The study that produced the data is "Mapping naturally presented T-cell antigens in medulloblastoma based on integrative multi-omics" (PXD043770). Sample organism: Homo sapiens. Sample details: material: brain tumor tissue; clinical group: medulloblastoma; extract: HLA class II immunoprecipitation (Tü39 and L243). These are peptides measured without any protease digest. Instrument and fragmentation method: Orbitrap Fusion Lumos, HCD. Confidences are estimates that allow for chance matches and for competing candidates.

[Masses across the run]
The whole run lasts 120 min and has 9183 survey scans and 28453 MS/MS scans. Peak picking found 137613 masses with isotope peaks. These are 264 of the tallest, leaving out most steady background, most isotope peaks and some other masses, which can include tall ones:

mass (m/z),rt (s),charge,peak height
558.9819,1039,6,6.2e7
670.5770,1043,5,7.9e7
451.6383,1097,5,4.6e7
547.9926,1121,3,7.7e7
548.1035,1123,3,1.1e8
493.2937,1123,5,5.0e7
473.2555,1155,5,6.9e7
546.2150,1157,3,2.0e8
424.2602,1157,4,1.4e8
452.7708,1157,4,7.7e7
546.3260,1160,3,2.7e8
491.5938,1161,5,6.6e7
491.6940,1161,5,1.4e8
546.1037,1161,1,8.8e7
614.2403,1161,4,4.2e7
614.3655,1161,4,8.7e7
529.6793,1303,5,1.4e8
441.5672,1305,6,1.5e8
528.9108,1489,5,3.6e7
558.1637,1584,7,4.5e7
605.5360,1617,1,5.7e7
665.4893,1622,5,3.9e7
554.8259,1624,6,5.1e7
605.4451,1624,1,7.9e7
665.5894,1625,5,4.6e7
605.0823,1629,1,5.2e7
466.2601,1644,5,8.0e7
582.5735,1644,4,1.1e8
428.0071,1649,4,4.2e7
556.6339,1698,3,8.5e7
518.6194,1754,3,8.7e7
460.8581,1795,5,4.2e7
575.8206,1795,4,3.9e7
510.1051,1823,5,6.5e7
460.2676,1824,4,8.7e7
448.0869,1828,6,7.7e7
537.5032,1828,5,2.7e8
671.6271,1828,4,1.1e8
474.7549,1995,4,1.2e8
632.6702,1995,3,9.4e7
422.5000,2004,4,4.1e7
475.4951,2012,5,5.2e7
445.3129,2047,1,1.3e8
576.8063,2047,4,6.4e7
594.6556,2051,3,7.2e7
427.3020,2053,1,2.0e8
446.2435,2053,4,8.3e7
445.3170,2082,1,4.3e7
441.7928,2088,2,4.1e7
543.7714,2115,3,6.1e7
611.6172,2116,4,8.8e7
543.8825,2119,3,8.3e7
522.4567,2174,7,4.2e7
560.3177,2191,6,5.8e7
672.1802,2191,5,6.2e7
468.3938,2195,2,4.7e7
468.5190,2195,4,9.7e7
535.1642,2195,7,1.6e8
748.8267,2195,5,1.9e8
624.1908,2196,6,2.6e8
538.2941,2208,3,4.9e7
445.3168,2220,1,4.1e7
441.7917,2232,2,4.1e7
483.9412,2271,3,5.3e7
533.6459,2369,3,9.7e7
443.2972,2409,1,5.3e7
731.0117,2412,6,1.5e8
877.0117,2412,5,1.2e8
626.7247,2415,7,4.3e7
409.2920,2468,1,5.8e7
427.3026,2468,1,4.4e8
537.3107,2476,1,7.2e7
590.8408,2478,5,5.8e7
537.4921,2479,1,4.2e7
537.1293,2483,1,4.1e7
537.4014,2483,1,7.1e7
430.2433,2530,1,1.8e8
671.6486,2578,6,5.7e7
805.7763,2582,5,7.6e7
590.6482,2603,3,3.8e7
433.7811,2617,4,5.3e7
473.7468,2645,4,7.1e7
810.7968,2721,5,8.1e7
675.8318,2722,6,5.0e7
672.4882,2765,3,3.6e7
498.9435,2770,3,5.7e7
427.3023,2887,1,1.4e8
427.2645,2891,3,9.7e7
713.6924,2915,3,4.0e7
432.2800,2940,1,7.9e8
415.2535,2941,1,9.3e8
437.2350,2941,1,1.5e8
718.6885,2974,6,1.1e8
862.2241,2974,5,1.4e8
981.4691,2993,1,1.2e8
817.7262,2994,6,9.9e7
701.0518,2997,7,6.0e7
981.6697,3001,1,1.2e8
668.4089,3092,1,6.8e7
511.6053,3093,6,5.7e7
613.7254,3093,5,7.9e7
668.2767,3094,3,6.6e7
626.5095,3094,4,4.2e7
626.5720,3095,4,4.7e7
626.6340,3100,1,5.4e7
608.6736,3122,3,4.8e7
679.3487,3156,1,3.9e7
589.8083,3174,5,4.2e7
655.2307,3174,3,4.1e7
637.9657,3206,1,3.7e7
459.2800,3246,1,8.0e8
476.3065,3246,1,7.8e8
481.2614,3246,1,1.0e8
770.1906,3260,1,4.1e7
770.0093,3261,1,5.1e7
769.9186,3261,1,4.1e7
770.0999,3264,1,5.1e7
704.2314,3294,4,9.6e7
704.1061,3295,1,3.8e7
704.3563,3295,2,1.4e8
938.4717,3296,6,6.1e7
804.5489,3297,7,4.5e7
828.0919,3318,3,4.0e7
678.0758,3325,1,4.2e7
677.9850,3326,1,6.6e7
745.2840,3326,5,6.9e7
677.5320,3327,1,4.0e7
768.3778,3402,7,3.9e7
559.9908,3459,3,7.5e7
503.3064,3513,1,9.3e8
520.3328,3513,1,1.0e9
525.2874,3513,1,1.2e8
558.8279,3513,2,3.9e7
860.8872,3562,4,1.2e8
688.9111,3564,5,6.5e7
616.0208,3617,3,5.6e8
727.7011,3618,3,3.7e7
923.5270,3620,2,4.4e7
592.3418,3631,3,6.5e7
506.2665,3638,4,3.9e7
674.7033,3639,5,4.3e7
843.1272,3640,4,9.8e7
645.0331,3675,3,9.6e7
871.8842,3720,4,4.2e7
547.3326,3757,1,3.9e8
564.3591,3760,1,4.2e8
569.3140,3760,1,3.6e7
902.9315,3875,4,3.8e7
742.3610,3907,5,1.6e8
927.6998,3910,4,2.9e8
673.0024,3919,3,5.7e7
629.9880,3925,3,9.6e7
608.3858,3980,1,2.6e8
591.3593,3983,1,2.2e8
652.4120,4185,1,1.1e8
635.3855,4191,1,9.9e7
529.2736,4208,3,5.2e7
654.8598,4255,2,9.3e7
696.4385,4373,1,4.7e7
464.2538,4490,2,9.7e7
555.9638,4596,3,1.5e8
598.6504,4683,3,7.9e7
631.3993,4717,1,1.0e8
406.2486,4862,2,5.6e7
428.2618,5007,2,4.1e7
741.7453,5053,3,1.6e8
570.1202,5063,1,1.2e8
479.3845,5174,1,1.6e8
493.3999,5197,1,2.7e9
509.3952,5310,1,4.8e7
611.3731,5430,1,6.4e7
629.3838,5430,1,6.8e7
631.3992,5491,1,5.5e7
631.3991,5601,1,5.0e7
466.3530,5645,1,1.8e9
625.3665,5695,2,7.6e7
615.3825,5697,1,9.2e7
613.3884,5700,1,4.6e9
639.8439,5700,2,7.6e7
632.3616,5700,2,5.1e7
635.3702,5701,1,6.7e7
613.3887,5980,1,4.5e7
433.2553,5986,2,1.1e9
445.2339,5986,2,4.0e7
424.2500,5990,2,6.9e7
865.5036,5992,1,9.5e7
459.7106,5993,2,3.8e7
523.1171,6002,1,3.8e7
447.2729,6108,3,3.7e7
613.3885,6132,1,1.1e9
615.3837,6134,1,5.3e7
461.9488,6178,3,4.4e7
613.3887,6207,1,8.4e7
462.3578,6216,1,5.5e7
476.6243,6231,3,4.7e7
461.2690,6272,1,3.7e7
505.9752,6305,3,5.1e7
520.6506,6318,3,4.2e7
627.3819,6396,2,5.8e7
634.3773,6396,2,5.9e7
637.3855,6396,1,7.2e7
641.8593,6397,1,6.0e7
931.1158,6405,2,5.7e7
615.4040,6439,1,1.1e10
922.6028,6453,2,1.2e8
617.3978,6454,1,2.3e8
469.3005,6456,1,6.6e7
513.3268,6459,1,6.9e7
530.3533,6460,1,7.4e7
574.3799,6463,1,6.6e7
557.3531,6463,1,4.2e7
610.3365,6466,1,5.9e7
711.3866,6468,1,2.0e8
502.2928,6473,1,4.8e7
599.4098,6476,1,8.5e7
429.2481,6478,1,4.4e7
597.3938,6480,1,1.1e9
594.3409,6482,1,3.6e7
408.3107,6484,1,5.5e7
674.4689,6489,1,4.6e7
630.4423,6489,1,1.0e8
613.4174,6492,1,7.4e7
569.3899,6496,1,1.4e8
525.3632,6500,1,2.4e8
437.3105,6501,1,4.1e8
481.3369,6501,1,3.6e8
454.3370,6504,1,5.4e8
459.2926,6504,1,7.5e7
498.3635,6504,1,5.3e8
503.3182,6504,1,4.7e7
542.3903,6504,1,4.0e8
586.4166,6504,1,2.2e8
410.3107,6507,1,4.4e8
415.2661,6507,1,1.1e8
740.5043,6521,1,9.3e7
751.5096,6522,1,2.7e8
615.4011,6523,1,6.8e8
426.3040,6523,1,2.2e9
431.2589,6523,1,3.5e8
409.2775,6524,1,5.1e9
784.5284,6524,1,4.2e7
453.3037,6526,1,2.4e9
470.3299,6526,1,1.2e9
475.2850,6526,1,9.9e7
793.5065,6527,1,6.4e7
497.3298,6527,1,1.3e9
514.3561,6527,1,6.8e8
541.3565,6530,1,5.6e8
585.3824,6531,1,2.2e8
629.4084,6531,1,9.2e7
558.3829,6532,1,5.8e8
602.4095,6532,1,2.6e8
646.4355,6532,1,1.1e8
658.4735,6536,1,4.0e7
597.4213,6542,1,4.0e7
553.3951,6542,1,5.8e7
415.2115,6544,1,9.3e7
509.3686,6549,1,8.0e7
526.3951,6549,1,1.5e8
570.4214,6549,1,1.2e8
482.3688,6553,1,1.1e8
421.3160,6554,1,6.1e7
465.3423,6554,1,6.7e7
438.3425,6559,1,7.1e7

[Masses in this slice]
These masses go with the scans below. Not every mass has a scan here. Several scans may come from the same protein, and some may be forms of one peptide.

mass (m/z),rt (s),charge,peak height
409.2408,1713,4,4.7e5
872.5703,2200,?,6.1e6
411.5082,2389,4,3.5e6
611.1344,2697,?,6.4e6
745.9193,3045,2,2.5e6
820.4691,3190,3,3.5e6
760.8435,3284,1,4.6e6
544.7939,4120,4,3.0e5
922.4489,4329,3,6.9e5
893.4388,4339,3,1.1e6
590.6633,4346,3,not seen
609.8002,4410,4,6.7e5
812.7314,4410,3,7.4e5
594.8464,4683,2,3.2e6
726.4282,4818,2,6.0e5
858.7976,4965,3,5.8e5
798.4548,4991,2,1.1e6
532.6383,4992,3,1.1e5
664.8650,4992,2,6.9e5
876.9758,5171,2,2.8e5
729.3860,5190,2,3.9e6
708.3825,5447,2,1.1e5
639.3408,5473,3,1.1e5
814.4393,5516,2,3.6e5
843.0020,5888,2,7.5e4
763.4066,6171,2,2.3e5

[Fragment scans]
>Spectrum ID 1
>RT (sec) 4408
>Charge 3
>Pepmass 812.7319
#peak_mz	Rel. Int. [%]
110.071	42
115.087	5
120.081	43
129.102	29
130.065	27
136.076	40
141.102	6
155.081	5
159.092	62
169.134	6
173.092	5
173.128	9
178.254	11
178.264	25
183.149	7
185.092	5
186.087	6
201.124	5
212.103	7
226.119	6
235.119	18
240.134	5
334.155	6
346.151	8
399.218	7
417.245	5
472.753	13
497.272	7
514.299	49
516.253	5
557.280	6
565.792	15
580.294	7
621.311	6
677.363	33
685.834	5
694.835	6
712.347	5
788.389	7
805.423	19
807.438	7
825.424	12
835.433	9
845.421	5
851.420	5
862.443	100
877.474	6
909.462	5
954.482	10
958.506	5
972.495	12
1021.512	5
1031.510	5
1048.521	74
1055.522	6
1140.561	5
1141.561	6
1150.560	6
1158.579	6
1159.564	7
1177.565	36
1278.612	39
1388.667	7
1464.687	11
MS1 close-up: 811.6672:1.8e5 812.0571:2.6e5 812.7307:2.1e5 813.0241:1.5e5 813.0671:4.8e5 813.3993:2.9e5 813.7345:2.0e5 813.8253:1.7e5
Leading candidate: HPEKGYLFWTEWGQYPRIE
Assignment confidence: 0.99
Protein: Prolow-density lipoprotein receptor-related protein 1 (LRP1, Q07954)
Interpreted peaks:
y7 862.44
y8 1048.52
imm(W) 159.09
y4 514.30
imm(F) 120.08
imm(H) 110.07
imm(Y) 136.08
y10 1278.61
y9 1177.57
y5 677.36
y6 805.42
b2 235.12
b7 825.42
b8 972.50
y11 1464.69
b8-H2O 954.48
b3-H2O 346.15
y9-H2O 1159.56
b11 1388.67
y4-NH3 497.27
y6-NH3 788.39
int(GQ) 186.09
int(FW) 334.16
b11++ 694.84
b10-H2O++ 621.31
b9 1158.58
b9-H2O 13C 1141.56
b11-H2O++ 685.83
b9-H2O 1140.56
b6 712.35
y3 417.25
y8-NH3++ 516.25
y7-NH3 845.42

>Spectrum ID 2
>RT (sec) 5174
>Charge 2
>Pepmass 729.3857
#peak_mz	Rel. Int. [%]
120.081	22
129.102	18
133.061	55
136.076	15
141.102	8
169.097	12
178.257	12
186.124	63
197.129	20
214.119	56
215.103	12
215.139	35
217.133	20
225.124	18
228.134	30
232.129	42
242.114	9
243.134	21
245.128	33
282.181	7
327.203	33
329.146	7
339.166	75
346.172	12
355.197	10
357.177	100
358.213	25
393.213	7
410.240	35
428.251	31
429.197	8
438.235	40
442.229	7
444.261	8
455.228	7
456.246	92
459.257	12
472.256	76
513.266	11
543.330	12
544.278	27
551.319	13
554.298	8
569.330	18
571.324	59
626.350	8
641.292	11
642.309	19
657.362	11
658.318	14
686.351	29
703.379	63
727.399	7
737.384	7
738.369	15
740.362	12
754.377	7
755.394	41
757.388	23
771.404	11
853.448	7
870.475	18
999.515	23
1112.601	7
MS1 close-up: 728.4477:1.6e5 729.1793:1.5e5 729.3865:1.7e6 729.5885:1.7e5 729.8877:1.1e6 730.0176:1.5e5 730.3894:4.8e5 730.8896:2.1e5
Leading candidate: EINVIGEPFLNVN
Assignment confidence: 0.99
Protein: DNA replication licensing factor MCM4 (MCM4, P33991)
Interpreted peaks:
b3 357.18
b4 456.25
int(PFLN) 472.26
b3-H2O 339.17
y6 703.38
int(PFLNV) 571.32
y2-H2O 214.12
y1 133.06
y2 232.13
b7 755.39
b4-H2O 438.24
a2 215.14
int(PF) 245.13
int(INV) 327.20
a4 428.25
int(IN) 228.13
y6-NH3 686.35
int(PFL) 358.21
b9 999.52
imm(F) 120.08
b2 243.13
int(PF-CO) 217.13
b5 569.33
b2-H2O 225.12
b7-NH3 738.37
b5-H2O 551.32
y2-NH3 215.10
y3 346.17
y4 459.26
b6 626.35
b10 1112.60
b7-H2O 737.38
y4-NH3 442.23
y3-NH3 329.15
a7 727.40

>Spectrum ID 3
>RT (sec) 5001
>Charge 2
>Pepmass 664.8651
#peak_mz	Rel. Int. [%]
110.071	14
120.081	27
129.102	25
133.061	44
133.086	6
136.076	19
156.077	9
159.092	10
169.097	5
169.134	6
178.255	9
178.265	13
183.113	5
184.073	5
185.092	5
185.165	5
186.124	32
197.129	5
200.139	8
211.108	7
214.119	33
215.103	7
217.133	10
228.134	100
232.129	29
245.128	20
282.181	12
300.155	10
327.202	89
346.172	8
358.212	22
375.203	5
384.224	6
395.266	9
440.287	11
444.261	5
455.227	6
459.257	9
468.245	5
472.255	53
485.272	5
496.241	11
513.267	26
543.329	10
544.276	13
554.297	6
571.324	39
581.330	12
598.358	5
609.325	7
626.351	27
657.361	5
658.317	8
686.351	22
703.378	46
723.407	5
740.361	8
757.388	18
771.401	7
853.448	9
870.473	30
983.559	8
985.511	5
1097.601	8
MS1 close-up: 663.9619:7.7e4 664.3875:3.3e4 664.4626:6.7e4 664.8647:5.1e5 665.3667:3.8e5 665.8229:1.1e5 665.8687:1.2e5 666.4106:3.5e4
Against scan 2, this peptide measures about 129.04 Da lighter. Shared peaks include scan 2's y1, y2, y3, y4 and y6. Shifted by that mass: that scan's b3 to 228.13 (b2 here), b4 to 327.20 (b3 here), b5 to 440.29 (b4 here), b7 to 626.35 (b6 here), b9 to 870.47 (b8 here).
Leading candidate: INVIGEPFLNVN
Assignment confidence: 0.99
Protein: DNA replication licensing factor MCM4 (MCM4, P33991)
Interpreted peaks:
b2 228.13
b3 327.20
int(PFLN) 472.26
y6 703.38
y1 133.06
int(PFLNV) 571.32
y2-H2O 214.12
b8 870.47
y2 232.13
b6 626.35
imm(F) 120.08
int(PFL) 358.21
y6-NH3 686.35
int(PF) 245.13
b4 440.29
int(PF-CO) 217.13
int(IGE) 300.16
b8-NH3 853.45
y4 459.26
b9 983.56
b10 1097.60
y3 346.17
a2 200.14
b2-NH3 211.11
y2-NH3 215.10
b6-NH3 609.33
int(NVIG) 384.22
b7 723.41
a6 598.36
int(FLN) 375.20

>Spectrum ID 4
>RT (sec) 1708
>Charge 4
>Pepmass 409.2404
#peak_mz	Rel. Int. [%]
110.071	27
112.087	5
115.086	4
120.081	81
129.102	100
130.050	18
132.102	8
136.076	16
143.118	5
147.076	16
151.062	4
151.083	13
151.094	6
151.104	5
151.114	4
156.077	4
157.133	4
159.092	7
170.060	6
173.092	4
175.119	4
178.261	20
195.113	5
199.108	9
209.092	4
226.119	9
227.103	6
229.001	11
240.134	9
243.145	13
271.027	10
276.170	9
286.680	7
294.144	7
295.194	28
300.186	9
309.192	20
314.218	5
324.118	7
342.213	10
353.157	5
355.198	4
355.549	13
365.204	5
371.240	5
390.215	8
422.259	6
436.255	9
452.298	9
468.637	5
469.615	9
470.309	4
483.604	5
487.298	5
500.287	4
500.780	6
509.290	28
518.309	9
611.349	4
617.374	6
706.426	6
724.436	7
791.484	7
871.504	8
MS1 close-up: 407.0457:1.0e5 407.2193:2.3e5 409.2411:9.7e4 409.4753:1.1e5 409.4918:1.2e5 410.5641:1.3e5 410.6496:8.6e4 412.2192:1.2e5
Leading candidate: FKNKVPEKQKLFQ
Assignment confidence: 0.95
Protein: Cytochrome c oxidase subunit 7A2, mitochondrial (COX7A2, P14406) (or a close relative)
Interpreted peaks:
imm(F) 120.08
y8++ 509.29
b5++ 309.19
y1-NH3 130.05
y1 147.08
int(NKV) 342.21
b4 518.31
b2 276.17
b5-H2O++ 300.19
b3 390.22
y2 294.14
y6 791.48
int(PEKQKL) 724.44
y8-NH3++ 500.78
b5 617.37
int(KNK) 371.24
int(KNKV) 470.31
int(PEKQK) 611.35
int(PEK) 355.20
y8-H2O++ 500.29

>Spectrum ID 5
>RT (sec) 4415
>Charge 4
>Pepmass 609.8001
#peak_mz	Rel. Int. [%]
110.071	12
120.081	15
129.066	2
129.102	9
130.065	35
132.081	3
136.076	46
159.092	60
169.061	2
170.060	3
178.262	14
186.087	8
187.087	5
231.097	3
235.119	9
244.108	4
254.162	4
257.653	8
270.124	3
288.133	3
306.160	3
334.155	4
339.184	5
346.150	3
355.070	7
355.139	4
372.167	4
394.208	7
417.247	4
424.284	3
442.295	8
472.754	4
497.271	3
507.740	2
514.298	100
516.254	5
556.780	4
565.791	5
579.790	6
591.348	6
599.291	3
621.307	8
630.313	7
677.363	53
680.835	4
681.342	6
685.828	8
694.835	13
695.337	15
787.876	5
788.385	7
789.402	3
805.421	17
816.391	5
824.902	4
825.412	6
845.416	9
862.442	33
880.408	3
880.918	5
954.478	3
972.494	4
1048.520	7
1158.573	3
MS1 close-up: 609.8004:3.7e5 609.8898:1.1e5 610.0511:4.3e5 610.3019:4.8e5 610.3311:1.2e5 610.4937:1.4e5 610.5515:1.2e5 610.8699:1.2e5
Same neutral mass as scan 1, at another charge and at about the same time. Shared peaks include scan 1's b9, b11++, y3, y4, y5, y6, y7 and y8.
Leading candidate: HPEKGYLFWTEWGQYPRIE
Assignment confidence: 0.99
Protein: Prolow-density lipoprotein receptor-related protein 1 (LRP1, Q07954)
Interpreted peaks:
y4 514.30
imm(W) 159.09
y5 677.36
imm(Y) 136.08
y7 862.44
y6 805.42
imm(F) 120.08
b11++ 13C 695.34
b11++ 694.84
imm(H) 110.07
b2 235.12
y7-NH3 845.42
y4++ 257.65
int(GQ) 186.09
b10-H2O++ 621.31
b11-H2O++ 685.83
y8 1048.52
b10++ 630.31
b12++ 13C 788.39
y6-H2O++ 394.21
b9++ 579.79
y8-NH3++ 516.25
b12++ 787.88
y5++ 339.18
b13++ 816.39
int(WG) 244.11
y3 417.25
int(PR) 254.16
b8 972.49
int(FW) 334.16
int(WGQ) 372.17
b3-H2O 346.15
y4-NH3 497.27
b9 1158.57
int(TE) 231.10
b8-H2O 954.48
int(FW-CO) 306.16
b14++ 880.41
int(WT) 288.13
int(WT-H2O) 270.12

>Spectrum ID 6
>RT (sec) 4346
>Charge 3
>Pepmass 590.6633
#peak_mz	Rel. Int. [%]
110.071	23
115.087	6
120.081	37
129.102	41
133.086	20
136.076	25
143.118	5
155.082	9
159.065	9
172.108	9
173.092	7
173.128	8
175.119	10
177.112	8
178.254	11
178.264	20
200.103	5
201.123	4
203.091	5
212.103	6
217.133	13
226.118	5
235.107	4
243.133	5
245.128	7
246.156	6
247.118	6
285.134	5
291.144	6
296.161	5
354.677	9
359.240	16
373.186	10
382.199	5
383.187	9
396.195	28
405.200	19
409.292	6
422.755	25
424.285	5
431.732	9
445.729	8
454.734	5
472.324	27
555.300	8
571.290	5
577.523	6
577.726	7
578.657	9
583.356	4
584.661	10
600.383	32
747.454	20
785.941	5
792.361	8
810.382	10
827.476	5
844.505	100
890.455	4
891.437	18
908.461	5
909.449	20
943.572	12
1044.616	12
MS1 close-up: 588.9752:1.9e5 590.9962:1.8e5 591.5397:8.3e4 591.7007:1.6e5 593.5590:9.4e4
Leading candidate: QALEFHTVPFQLLAR
Assignment confidence: 0.99
Protein: Galectin-3-binding protein (LGALS3BP, Q08380)
Interpreted peaks:
y7 844.51
imm(F) 120.08
y5 600.38
y4 472.32
y7++ 422.76
imm(H) 110.07
b8-NH3 909.45
y6 747.45
b7-H2O++ 405.20
y3 359.24
int(PF-CO) 217.13
y9 1044.62
y8 943.57
b7-NH3 810.38
y1 175.12
prec-H2O+++ 584.66
int(PFQ) 373.19
b6-H2O++ 354.68
a2 172.11
int(TV-CO) 173.13
int(PF) 245.13
y2 246.16
b2 200.10
b3-NH3 296.16
int(LE) 243.13
y13++ 785.94
int(FH) 285.13
b8-H2O++ 454.73
b8-H2O 908.46
y7-NH3 827.48
b5-H2O 571.29
int(TV) 201.12
y5-NH3 583.36

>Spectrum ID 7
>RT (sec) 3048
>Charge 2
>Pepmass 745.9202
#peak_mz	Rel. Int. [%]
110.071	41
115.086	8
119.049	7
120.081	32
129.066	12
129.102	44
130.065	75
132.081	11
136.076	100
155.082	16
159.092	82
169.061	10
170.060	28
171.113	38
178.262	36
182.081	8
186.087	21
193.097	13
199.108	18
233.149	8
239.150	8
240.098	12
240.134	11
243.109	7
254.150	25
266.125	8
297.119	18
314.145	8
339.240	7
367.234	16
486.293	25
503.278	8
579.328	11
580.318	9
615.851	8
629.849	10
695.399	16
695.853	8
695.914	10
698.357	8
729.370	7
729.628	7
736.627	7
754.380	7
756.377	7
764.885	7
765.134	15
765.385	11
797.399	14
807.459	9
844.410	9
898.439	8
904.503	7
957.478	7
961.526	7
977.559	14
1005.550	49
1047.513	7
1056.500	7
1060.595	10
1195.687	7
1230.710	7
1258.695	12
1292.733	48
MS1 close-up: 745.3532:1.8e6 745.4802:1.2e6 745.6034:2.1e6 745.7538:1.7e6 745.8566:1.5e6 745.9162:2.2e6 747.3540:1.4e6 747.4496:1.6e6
Leading candidate: TPPSLARNPAPGVLT
Assignment confidence: 0.90
Protein: Zinc finger C2HC domain-containing protein 1A (ZC2HC1A, Q96GY0)
Interpreted peaks:
b10 1005.55
y13 1292.73
a2 171.11
int(PGV) 254.15
y5 486.29
b2 199.11
int(PGVL) 367.23
y14++ 695.40
y10-H2O 977.56
b13 1258.70
b13++ 629.85
b12++ 580.32
b10++ 503.28
y2 233.15
y12 1195.69

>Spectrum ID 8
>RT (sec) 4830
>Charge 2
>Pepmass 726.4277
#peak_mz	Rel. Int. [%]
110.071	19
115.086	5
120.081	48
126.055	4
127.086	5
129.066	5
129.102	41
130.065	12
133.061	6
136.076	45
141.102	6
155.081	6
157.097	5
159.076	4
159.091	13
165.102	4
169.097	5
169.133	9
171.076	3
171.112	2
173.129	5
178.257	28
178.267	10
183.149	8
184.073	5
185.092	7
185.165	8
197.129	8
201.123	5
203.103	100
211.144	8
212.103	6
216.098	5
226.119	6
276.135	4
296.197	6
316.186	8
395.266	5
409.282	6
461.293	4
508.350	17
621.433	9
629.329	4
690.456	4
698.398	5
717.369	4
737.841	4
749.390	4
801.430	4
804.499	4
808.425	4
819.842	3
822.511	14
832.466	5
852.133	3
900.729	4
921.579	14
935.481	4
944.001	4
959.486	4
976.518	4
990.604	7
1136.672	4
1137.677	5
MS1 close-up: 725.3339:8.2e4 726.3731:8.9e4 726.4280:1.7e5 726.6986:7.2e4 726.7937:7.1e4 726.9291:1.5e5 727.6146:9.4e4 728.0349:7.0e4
Leading candidate: LPVVVISNVSQLPS
Assignment confidence: 0.99
Protein: Signal transducer and activator of transcription 1-alpha/beta (STAT1, P42224)
Interpreted peaks:
y2 203.10
b5 508.35
b8 822.51
b9 921.58
b6 621.43
y3 316.19
b2 211.14
a2 183.15
b10-H2O 990.60
y2-H2O 185.09
b4 409.28
int(PVV) 296.20
int(PVVV) 395.27
b11 13C 1137.68
b8-H2O 804.50
b11 1136.67
b7-H2O 690.46

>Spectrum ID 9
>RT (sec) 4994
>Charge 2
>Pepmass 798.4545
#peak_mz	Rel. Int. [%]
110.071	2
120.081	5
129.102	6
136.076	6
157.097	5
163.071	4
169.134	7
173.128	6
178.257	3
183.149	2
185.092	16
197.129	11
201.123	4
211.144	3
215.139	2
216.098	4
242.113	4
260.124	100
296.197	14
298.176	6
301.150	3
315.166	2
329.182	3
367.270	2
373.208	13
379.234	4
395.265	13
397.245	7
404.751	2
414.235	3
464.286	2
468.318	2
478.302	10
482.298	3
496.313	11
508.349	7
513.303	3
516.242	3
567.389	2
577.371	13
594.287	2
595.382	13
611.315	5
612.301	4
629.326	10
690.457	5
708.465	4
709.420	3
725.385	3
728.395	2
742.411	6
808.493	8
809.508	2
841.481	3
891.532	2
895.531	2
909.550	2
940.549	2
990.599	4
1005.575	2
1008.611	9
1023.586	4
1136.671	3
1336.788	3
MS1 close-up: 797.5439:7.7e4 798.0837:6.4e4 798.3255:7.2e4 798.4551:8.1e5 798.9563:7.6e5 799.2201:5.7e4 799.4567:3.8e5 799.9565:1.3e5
Leading candidate: SLPVVVISNVSQLPSG
Assignment confidence: 0.99
Protein: Signal transducer and activator of transcription 1-alpha/beta (STAT1, P42224)
Interpreted peaks:
y3 260.12
int(PS) 185.09
int(PVV) 296.20
b6-H2O 577.37
int(PVVV) 395.27
b6 595.38
y4 373.21
int(PV) 197.13
b5 496.31
b5-H2O 478.30
b10 1008.61
int(PVVVI) 508.35
int(PV-CO) 169.13
b4 397.25
b3 298.18
a2 173.13
int(PS-CO) 157.10
b7-H2O 690.46
b4-H2O 379.23
y2 163.07
b7 708.47
int(SQ) 216.10
y3-H2O 242.11
b2 201.12
b10-H2O 990.60
int(SQL) 329.18
int(SNV) 301.15
int(VISN) 414.24
b13 1336.79
int(LP) 211.14
int(ISN) 315.17
b9-H2O 891.53
int(LP-CO) 183.15
a5 468.32
a6 567.39

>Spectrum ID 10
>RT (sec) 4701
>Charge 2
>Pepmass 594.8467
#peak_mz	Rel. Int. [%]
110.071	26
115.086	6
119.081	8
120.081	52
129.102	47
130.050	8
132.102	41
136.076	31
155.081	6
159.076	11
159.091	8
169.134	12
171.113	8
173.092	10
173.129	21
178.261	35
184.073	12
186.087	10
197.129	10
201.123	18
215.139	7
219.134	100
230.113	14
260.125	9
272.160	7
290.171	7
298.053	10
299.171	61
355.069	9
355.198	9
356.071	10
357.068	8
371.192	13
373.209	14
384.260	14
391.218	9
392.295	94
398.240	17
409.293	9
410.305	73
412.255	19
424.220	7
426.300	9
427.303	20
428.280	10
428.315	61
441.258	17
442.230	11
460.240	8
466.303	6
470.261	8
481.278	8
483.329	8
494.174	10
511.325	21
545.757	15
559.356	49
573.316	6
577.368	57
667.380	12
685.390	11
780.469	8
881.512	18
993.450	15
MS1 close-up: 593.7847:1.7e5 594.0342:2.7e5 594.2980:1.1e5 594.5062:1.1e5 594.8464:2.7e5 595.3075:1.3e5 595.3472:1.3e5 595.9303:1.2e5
Leading candidate: IGQIVSSITASL
Assignment confidence: 0.99
Protein: Tubulin alpha-1A chain (TUBA1A, Q71U36) (or a close relative)
Interpreted peaks:
y2 219.13
b3 299.17
y1 132.10
b5 511.33
b4 412.26
y2-H2O 201.12
b9-H2O 881.51
int(GQIV) 398.24
a4 384.26
y4-H2O 373.21
b7-H2O 667.38
b7 685.39
int(TAS) 260.13
y4 391.22
b2 171.11
a5 483.33
b8-H2O 780.47
y3 290.17
y3-H2O 272.16

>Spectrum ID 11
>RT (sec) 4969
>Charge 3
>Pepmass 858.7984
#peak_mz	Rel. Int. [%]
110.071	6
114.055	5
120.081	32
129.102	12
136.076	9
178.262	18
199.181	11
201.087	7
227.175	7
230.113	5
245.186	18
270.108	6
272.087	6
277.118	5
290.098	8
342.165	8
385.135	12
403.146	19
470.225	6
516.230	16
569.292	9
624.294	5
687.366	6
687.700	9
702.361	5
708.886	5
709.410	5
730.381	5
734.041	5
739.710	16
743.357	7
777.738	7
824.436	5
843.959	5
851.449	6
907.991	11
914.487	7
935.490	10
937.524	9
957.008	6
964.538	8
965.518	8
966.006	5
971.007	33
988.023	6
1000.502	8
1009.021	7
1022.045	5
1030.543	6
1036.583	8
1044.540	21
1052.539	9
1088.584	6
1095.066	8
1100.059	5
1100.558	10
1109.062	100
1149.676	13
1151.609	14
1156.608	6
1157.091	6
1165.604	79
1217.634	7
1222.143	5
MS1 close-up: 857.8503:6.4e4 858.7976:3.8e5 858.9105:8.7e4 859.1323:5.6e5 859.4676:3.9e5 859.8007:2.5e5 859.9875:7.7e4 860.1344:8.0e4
Leading candidate: [+42.0106]-ASSDIQVKELEKRASGQAFELIL
Assignment confidence: 0.99
Protein: Stathmin (STMN1, P16949)
Interpreted peaks:
b20++ 1109.06
b21++ 1165.60
b18++ 971.01
imm(F) 120.08
b19++ 1044.54
b4 403.15
y2 245.19
b5 516.23
b4-H2O 385.14
b17++ 935.49
b20-NH3++ 1100.56
b9 1000.50
int(SSD) 290.10
y2-H2O 227.18
b2 201.09
b7 743.36
int(SSD-H2O) 272.09
b21-NH3++ 1157.09
b21-H2O++ 1156.61
b3-H2O 270.11
b1 114.06
b20-H2O++ 1100.06
int(FE) 277.12
y15-NH3++ 843.96
b22++ 1222.14

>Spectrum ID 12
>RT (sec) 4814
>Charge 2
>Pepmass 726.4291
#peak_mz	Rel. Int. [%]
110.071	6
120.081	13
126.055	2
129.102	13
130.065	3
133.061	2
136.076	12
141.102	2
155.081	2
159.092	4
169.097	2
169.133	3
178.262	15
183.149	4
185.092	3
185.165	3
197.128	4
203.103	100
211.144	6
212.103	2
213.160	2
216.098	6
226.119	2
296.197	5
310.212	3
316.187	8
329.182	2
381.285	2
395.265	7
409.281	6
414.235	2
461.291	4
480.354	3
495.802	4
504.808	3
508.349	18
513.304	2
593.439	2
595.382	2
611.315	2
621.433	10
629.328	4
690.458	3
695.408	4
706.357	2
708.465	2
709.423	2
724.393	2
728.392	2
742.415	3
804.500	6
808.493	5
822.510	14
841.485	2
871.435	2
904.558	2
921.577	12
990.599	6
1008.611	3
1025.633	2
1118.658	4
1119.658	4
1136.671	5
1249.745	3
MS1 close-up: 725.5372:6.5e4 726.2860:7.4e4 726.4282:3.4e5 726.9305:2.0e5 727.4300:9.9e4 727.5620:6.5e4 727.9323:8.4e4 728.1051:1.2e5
Same precursor as scan 8 and at about the same time. Shared peaks include scan 8's b4, b5, b6, b8, b9, b11, y2 and y3.
Leading candidate: LPVVVISNVSQLPS
Assignment confidence: 0.99
Protein: Signal transducer and activator of transcription 1-alpha/beta (STAT1, P42224)
Interpreted peaks:
y2 203.10
b5 508.35
b8 822.51
b9 921.58
b6 621.43
y3 316.19
int(PVVV) 395.27
b10-H2O 990.60
int(SQ) 216.10
b4 409.28
b8-H2O 804.50
b2 211.14
int(PVV) 296.20
b11 1136.67
a2 183.15
b11-H2O 13C 1119.66
b11-H2O 1118.66
int(PV) 197.13
y2-H2O 185.09
a5 480.35
b10 1008.61
b12 1249.75
b3 310.21
b7-H2O 690.46
int(VI-CO) 185.17
int(PV-CO) 169.13
b7 708.47
b9-NH3 904.56
a4 381.29
int(VI) 213.16
int(PVVVIS) 595.38
int(SQL) 329.18
a6 593.44
int(VISN) 414.24

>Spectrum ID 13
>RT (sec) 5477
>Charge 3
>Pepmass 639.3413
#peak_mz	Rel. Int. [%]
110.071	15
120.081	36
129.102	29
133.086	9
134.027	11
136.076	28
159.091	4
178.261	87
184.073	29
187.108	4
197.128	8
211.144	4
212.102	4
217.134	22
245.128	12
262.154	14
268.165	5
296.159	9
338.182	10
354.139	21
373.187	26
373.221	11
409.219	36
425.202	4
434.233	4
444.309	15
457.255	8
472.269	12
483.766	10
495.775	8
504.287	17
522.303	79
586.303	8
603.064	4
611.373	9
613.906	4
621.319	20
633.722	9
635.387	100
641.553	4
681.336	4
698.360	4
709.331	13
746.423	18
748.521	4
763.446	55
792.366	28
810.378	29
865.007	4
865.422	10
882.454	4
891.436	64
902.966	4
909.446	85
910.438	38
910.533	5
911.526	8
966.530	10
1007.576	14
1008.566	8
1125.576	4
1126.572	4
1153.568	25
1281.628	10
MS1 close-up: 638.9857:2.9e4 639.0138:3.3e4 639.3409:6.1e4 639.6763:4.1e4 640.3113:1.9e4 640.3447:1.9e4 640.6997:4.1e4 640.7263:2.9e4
Leading candidate: [-17.0265]-QALEFHTVPFQLLARY
Assignment confidence: 0.99
Protein: Galectin-3-binding protein (LGALS3BP, Q08380)
Interpreted peaks:
y5 635.39
b8 909.45
y4 522.30
b8-H2O 891.44
y6 763.45
imm(F) 120.08
y3 409.22
b7 810.38
b7-H2O 792.37
imm(Y) 136.08
int(PFQ) 373.19
b10 1153.57
int(PF-CO) 217.13
y8++ 504.29
imm(H) 110.07
y8 1007.58
b6 709.33
int(PF) 245.13
y2 338.18
b11 1281.63
b3 296.16
y8-NH3++ 495.78
int(VP) 197.13
a3 268.17
a10 13C 1126.57
a10 1125.58
a6 681.34
b4 425.20

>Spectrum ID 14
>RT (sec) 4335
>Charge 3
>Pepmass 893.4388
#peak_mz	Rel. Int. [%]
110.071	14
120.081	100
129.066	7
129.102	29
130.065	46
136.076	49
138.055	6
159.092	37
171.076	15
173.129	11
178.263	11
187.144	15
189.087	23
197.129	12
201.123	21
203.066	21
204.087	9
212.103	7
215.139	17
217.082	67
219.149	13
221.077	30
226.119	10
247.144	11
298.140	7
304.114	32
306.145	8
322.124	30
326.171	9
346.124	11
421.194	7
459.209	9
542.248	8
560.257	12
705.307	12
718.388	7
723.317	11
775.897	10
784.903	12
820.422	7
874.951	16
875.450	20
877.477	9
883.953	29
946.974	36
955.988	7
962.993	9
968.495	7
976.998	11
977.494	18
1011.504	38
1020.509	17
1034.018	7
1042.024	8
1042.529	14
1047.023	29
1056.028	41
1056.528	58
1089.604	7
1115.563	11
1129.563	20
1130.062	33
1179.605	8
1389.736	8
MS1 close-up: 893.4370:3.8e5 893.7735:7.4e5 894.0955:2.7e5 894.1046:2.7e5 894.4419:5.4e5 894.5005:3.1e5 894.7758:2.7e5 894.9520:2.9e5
Leading candidate: LTEDTYKPRIYTSPTWSAFVTDS
Assignment confidence: 0.99
Protein: Galectin-3-binding protein (LGALS3BP, Q08380)
Interpreted peaks:
imm(F) 120.08
int(DT) 217.08
b18++ 13C 1056.53
imm(Y) 136.08
b18++ 1056.03
b17-H2O++ 1011.50
imm(W) 159.09
b19++ 13C 1130.06
y3-H2O 304.11
y3 322.12
y2 221.08
b15++ 883.95
b18-H2O++ 1047.02
int(TS) 189.09
y2-H2O 203.07
int(VT) 201.12
b15-H2O++ 13C 875.45
b19++ 1129.56
b16++ 13C 977.49
b2 215.14
b17++ 1020.51
b15-H2O++ 874.95
int(TS-H2O) 171.08
a2 187.14
int(FV-CO) 219.15
b6-H2O 705.31
b13++ 784.90
b2-H2O 197.13
b5 560.26
int(TED) 346.12
b6 723.32
int(FV) 247.14
b16++ 977.00
int(VT-CO) 173.13
b13-H2O++ 775.90
b4 459.21
b3-H2O 326.17
b5-H2O 542.25
int(SAF) 306.15
y4 421.19
int(PRIYTS) 718.39

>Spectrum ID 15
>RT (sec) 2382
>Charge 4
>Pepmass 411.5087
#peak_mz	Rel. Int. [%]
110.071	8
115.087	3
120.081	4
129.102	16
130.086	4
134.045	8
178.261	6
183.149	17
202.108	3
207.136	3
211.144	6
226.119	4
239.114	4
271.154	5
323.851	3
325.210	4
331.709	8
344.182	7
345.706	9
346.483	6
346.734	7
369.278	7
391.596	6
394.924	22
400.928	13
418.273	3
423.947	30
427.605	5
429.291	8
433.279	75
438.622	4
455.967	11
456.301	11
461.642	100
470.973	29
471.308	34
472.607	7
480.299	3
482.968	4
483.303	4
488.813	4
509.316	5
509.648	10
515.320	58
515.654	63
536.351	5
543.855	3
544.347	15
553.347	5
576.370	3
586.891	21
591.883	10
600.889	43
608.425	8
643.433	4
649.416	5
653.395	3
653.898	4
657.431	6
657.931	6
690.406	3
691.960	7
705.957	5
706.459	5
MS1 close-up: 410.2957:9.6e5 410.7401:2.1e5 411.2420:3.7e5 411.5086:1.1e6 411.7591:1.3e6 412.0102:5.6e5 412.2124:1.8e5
Leading candidate: PSRVIHIRKLPIDV
Assignment confidence: 0.99
Protein: Polypyrimidine tract-binding protein 1 (PTBP1, P26599)
Interpreted peaks:
b11+++ 433.28
b10++ 600.89
b12+++ 13C 471.31
b12+++ 470.97
b9++ 544.35
b10+++ 400.93
b10-H2O++ 591.88
b6++ 345.71
imm(H) 110.07
b12++ 13C 706.46
b11++ 649.42
b5 553.35
b13+++ 509.32
b12++ 705.96
b8++ 480.30
b6 690.41

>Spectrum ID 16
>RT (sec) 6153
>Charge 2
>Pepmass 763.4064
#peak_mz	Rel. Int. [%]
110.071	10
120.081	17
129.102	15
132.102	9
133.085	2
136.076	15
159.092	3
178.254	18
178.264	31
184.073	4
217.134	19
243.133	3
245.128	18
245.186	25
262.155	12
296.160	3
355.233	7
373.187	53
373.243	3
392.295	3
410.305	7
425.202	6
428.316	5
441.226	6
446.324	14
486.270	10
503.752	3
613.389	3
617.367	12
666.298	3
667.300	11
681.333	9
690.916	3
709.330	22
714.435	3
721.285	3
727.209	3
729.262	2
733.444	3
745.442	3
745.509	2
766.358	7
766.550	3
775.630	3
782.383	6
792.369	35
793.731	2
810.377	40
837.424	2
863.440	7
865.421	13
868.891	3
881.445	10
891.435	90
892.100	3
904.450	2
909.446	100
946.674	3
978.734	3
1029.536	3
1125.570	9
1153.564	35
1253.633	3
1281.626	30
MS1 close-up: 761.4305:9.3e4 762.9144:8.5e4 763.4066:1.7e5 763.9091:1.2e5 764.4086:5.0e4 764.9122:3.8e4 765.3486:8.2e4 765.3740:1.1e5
Compared with scan 13, the neutral mass is about 390.20 Da lighter. Shared peaks include scan 13's b3, b4, b6, b7, b8, b10 and b11. Moved by the same mass: scan 13's y4 to 132.10 (y1 here), y5 to 245.19 (y2 here), y6 to 373.24 (y3 here), y8 to 617.37 (y5 here).
Leading candidate: [-17.0265]-QALEFHTVPFQLL
Assignment confidence: 0.99
Protein: Galectin-3-binding protein (LGALS3BP, Q08380)
Interpreted peaks:
b8 909.45
b8-H2O 891.44
int(PFQ) 373.19
b7 810.38
b10 1153.56
b7-H2O 792.37
b11 1281.63
y2 245.19
b6 709.33
int(PF-CO) 217.13
int(PF) 245.13
imm(F) 120.08
y5 617.37
a8 881.45
int(PFQL) 486.27
imm(H) 110.07
a10 1125.57
a6 681.33
y1 132.10
y3-H2O 355.23
a7 782.38
b4 425.20
y3 373.24
int(LE) 243.13
a11 1253.63
b9++ 503.75
b3 296.16

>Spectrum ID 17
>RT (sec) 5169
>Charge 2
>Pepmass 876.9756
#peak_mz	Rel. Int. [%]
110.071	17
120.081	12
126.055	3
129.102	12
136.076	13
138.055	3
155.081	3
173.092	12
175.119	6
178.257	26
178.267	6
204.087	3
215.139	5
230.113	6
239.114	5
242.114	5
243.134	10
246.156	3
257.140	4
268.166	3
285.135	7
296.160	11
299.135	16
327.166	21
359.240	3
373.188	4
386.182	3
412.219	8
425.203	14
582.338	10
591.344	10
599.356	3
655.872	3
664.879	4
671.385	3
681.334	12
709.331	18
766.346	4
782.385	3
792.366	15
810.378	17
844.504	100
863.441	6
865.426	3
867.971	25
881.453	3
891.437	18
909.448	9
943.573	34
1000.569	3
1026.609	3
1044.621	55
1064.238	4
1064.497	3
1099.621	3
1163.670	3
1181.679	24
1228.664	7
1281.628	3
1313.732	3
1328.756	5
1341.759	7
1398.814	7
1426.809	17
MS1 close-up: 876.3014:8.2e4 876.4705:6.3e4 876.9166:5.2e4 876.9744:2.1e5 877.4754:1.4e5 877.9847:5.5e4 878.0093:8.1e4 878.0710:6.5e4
Against scan 6, this peptide measures about 17.03 Da lighter. Shared peaks include scan 6's y1, y2, y3, y7, y8 and y9.
Leading candidate: [-17.0265]-QALEFHTVPFQLLAR
Assignment confidence: 0.99
Protein: Galectin-3-binding protein (LGALS3BP, Q08380)
Interpreted peaks:
y7 844.50
y9 1044.62
y8 943.57
prec-H2O++ 867.97
y10 1181.68
b8-H2O 891.44
b6 709.33
imm(H) 110.07
b7 810.38
b7-H2O 792.37
b4 425.20
imm(F) 120.08
a6 681.33
b3 296.16
int(LE) 243.13
y10++ 591.34
y10-H2O++ 582.34
b8 909.45
int(FH) 285.14
y1 175.12
int(HT) 239.11
y11 1328.76
int(LE-CO) 215.14
int(FH-CO) 257.14
int(PFQ) 373.19
y11++ 664.88
a3 268.17
y11-H2O++ 655.87
y3 359.24
a7 782.39
y9-H2O 1026.61
b11 1281.63
int(FHT) 386.18
y10-H2O 1163.67
a8 881.45
a2 155.08
int(PFQLL) 599.36
y2 246.16

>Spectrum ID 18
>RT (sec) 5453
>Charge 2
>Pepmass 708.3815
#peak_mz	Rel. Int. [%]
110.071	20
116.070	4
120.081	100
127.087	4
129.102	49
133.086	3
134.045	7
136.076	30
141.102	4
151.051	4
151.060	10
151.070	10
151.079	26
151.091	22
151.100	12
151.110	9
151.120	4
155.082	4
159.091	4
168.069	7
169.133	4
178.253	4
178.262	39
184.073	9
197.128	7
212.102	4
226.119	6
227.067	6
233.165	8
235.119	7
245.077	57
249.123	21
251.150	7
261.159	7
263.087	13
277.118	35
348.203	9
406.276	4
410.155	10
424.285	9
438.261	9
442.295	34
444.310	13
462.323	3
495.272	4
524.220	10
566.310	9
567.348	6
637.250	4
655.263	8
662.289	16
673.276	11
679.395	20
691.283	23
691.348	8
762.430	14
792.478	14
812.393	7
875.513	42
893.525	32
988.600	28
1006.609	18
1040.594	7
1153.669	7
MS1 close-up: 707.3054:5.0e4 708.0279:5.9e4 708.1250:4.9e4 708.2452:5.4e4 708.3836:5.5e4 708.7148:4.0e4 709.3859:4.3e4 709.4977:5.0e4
Leading candidate: IPHIFALTLFED
Assignment confidence: 0.98
Protein: Prolow-density lipoprotein receptor-related protein 1 (LRP1, Q07954)
Interpreted peaks:
imm(F) 120.08
y2-H2O 245.08
b8-H2O 875.51
int(FE) 277.12
b8 893.53
b9-H2O 988.60
int(FE-CO) 249.12
b6 679.40
imm(H) 110.07
b9 1006.61
b7 792.48
y2 263.09
y3 410.16
int(PHIFA) 566.31
b3 348.20
b8-H2O++ 438.26
int(IF-CO) 233.17
int(HI) 251.15
b10 1153.67
int(PH) 235.12
int(IF) 261.16
y1 134.05
int(PHIF) 495.27

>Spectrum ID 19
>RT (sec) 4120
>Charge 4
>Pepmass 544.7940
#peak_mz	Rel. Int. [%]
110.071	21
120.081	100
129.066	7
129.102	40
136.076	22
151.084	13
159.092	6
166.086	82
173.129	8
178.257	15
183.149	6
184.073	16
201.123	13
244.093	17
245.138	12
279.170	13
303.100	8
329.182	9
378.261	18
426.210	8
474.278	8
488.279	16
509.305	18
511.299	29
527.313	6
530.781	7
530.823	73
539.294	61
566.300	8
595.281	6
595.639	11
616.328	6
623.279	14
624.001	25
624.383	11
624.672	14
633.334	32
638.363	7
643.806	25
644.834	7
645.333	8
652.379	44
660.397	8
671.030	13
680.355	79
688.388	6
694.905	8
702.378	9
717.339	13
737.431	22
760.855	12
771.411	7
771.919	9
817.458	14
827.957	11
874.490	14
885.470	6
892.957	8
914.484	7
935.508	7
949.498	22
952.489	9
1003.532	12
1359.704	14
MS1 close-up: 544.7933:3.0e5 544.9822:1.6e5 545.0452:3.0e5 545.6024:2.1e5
Leading candidate: AGDIEHPRAIALDPRDGILF
Assignment confidence: 0.99
Protein: Prolow-density lipoprotein receptor-related protein 1 (LRP1, Q07954)
Interpreted peaks:
imm(F) 120.08
y1 166.09
b13++ 680.36
int(PRDGI) 539.29
int(PRDGIL) 652.38
b18+++ 633.33
b18++ 949.50
imm(H) 110.07
b3 244.09
b6 623.28
y7 817.46
b13 1359.70
y2 279.17
b19+++ 671.03
b17+++ 595.64
y19+++ 702.38
b11++ 566.30
int(PRDG) 426.21
b17++ 892.96
b10++ 530.78
b2 129.07
a6 595.28

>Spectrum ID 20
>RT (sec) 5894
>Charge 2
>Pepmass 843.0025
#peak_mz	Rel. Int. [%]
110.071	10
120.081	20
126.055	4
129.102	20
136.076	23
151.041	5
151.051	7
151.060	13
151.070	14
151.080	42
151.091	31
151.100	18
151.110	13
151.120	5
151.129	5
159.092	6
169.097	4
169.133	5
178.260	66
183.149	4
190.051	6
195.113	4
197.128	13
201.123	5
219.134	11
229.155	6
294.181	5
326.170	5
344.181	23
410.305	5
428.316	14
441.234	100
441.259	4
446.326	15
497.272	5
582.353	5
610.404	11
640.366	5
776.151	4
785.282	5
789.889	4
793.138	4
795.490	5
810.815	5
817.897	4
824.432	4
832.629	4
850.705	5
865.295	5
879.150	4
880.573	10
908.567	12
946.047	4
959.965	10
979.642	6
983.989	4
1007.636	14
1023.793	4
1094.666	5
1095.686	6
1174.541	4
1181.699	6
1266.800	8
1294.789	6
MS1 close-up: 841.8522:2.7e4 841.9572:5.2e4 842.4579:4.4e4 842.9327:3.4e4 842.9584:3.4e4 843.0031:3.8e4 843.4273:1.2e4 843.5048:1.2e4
Compared with scan 10, the neutral mass is about 496.31 Da heavier. The peaks in common include scan 10's y2. Moved by the same mass: scan 10's b3 to 795.49 (b7 here), b4 to 908.57 (b8 here), b5 to 1007.64 (b9 here), b7 to 1181.70 (b11 here).
Leading candidate: LNRLIGQIVSSITASL
Assignment confidence: 0.90
Protein: Tubulin alpha-1A chain (TUBA1A, Q71U36) (or a close relative)
Interpreted peaks:
b9 1007.64
b8 908.57
y2 219.13
b5 610.40
a8 880.57
b11 1181.70
b12 1294.79
a9 979.64
b10 1094.67
b11-H2O++ 582.35
y2-H2O 201.12
b7 795.49

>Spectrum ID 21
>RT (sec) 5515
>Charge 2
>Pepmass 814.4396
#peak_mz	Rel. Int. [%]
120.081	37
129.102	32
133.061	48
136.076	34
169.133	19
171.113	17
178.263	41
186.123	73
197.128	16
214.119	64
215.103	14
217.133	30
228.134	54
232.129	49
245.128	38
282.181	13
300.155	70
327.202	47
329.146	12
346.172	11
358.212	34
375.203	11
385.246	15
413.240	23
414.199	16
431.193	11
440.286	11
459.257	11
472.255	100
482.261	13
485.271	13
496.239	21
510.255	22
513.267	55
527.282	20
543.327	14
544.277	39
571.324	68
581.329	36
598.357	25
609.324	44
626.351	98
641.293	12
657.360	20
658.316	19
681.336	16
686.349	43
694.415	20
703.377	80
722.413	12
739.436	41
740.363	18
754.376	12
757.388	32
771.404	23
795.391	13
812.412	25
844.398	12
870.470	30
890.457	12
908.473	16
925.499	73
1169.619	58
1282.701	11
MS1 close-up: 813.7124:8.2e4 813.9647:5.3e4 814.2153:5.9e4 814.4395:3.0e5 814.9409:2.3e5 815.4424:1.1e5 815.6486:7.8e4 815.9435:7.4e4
Relative to scan 2, this peptide measures about 170.11 Da heavier. The peaks in common include scan 2's y1, y2, y3, y4 and y6. Moved by the same mass: scan 2's b2 to 413.24 (b4 here), b3 to 527.28 (b5 here), b4 to 626.35 (b6 here), b5 to 739.44 (b7 here), b7 to 925.50 (b9 here).
Leading candidate: LGEINVIGEPFLNVN
Assignment confidence: 0.99
Protein: DNA replication licensing factor MCM4 (MCM4, P33991)
Interpreted peaks:
int(PFLN) 472.26
b6 626.35
y6 703.38
b9 925.50
b3 300.16
int(PFLNV) 571.32
y2-H2O 214.12
b11 1169.62
int(IN) 228.13
y2 232.13
y1 133.06
int(INV) 327.20
b6-NH3 609.32
y6-NH3 686.35
b7 739.44
int(PF) 245.13
imm(F) 120.08
int(PFL) 358.21
int(PF-CO) 217.13
a6 598.36
b4 413.24
b5-NH3 510.26
b5 527.28
b2 171.11
b9-NH3 908.47
int(GEIN) 414.20
a4 385.25
y2-NH3 215.10
b7-NH3 722.41
y3-NH3 329.15
int(FLN) 375.20
int(GEPF) 431.19
int(INVI) 440.29
b12 1282.70
y3 346.17
y4 459.26

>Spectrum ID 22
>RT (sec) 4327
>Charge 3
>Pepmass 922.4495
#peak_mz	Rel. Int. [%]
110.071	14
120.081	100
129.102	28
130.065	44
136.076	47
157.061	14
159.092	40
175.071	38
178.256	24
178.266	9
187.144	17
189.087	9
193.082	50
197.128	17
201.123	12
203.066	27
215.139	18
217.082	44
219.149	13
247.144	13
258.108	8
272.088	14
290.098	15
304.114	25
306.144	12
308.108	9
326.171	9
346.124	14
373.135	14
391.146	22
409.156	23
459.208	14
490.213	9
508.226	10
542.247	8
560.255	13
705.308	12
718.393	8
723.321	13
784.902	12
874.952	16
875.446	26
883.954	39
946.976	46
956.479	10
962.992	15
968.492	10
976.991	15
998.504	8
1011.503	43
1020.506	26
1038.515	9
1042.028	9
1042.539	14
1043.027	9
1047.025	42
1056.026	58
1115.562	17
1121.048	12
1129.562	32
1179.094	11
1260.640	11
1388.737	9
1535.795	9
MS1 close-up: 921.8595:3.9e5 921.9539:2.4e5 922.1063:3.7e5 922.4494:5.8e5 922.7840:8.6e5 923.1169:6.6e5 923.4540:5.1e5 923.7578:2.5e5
Compared with scan 14, this peptide measures about 87.03 Da heavier. The peaks in common include that scan's b5, b6, b13++, b15++, b16++, b17++, b18++ and b19++. Moved by the same mass: scan 14's y2 to 308.11 (y3 here), y3 to 409.16 (y4 here), y4 to 508.23 (y5 here).
Leading candidate: LTEDTYKPRIYTSPTWSAFVTDSS
Assignment confidence: 0.99
Protein: Galectin-3-binding protein (LGALS3BP, Q08380)
Interpreted peaks:
imm(F) 120.08
b18++ 1056.03
y2 193.08
imm(Y) 136.08
int(DT) 217.08
b17-H2O++ 1011.50
b18-H2O++ 1047.03
imm(W) 159.09
b15++ 883.95
y2-H2O 175.07
b19++ 1129.56
int(DS) 203.07
b17++ 1020.51
b15-NH3++ 875.45
int(TDS) 304.11
y4 409.16
y4-H2O 391.15
b2 215.14
b2-H2O 197.13
a2 187.14
b15-H2O++ 874.95
b16++ 976.99
y3-H2O 290.10
b4 459.21
int(TED) 346.12
b6 723.32
b5 560.26
int(FV-CO) 219.15
int(FV) 247.14
int(VT) 201.12
b19-NH3++ 1121.05
int(SAF) 306.14
b13++ 784.90
b6-H2O 705.31
b20++ 1179.09
y5 508.23
b3-H2O 326.17
y3 308.11
int(TS) 189.09
y5-H2O 490.21
int(PRIYTS) 718.39
b5-H2O 542.25

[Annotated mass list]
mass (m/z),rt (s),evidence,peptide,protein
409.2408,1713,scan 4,FKNKVPEKQKLFQ,COX7A2 (or a close relative)
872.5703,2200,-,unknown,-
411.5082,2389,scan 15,PSRVIHIRKLPIDV,PTBP1
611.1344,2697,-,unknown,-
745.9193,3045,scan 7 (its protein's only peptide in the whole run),TPPSLARNPAPGVLT,ZC2HC1A (rests on one peptide)
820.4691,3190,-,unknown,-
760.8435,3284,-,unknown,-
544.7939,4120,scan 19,AGDIEHPRAIALDPRDGILF,LRP1
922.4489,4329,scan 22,LTEDTYKPRIYTSPTWSAFVTDSS,LGALS3BP
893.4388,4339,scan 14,LTEDTYKPRIYTSPTWSAFVTDS,LGALS3BP
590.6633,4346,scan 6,QALEFHTVPFQLLAR,LGALS3BP
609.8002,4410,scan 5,HPEKGYLFWTEWGQYPRIE,LRP1
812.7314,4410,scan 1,HPEKGYLFWTEWGQYPRIE,LRP1
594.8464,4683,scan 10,IGQIVSSITASL,TUBA1A (or a close relative)
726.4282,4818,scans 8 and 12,LPVVVISNVSQLPS,STAT1
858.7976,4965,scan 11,[+42.0106]-ASSDIQVKELEKRASGQAFELIL,STMN1
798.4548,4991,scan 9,SLPVVVISNVSQLPSG,STAT1
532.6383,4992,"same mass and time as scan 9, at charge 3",SLPVVVISNVSQLPSG,STAT1
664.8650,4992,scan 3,INVIGEPFLNVN,MCM4
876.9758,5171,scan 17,[-17.0265]-QALEFHTVPFQLLAR,LGALS3BP
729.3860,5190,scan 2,EINVIGEPFLNVN,MCM4
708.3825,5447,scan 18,IPHIFALTLFED,LRP1
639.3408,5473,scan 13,[-17.0265]-QALEFHTVPFQLLARY,LGALS3BP
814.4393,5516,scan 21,LGEINVIGEPFLNVN,MCM4
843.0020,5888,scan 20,LNRLIGQIVSSITASL,TUBA1A (or a close relative)
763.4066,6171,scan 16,[-17.0265]-QALEFHTVPFQLL,LGALS3BP

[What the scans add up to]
- Scans 1, 5, 18 and 19: 3 peptides of Prolow-density lipoprotein receptor-related protein 1 (LRP1, Q07954). These scans cover residues 1383-1402, 2016-2034 and 3231-3242 of its 4544 residues.
- Scans 2, 3 and 21: 3 peptides of DNA replication licensing factor MCM4 (MCM4, P33991). These scans cover residues 197-211 of its 863 residues.
- Scans 6, 13, 14, 16, 17 and 22: 5 peptides of Galectin-3-binding protein (LGALS3BP, Q08380). These scans cover residues 379-394 and 399-422 of its 585 residues.
- Scans 8, 9 and 12: 2 peptides of Signal transducer and activator of transcription 1-alpha/beta (STAT1, P42224). These scans cover residues 452-467 of its 750 residues.
- Scans 10 and 20: 2 peptides of Tubulin alpha-1A chain (TUBA1A, Q71U36). These scans cover residues 227-242 of its 451 residues. Each could also come from a close relative.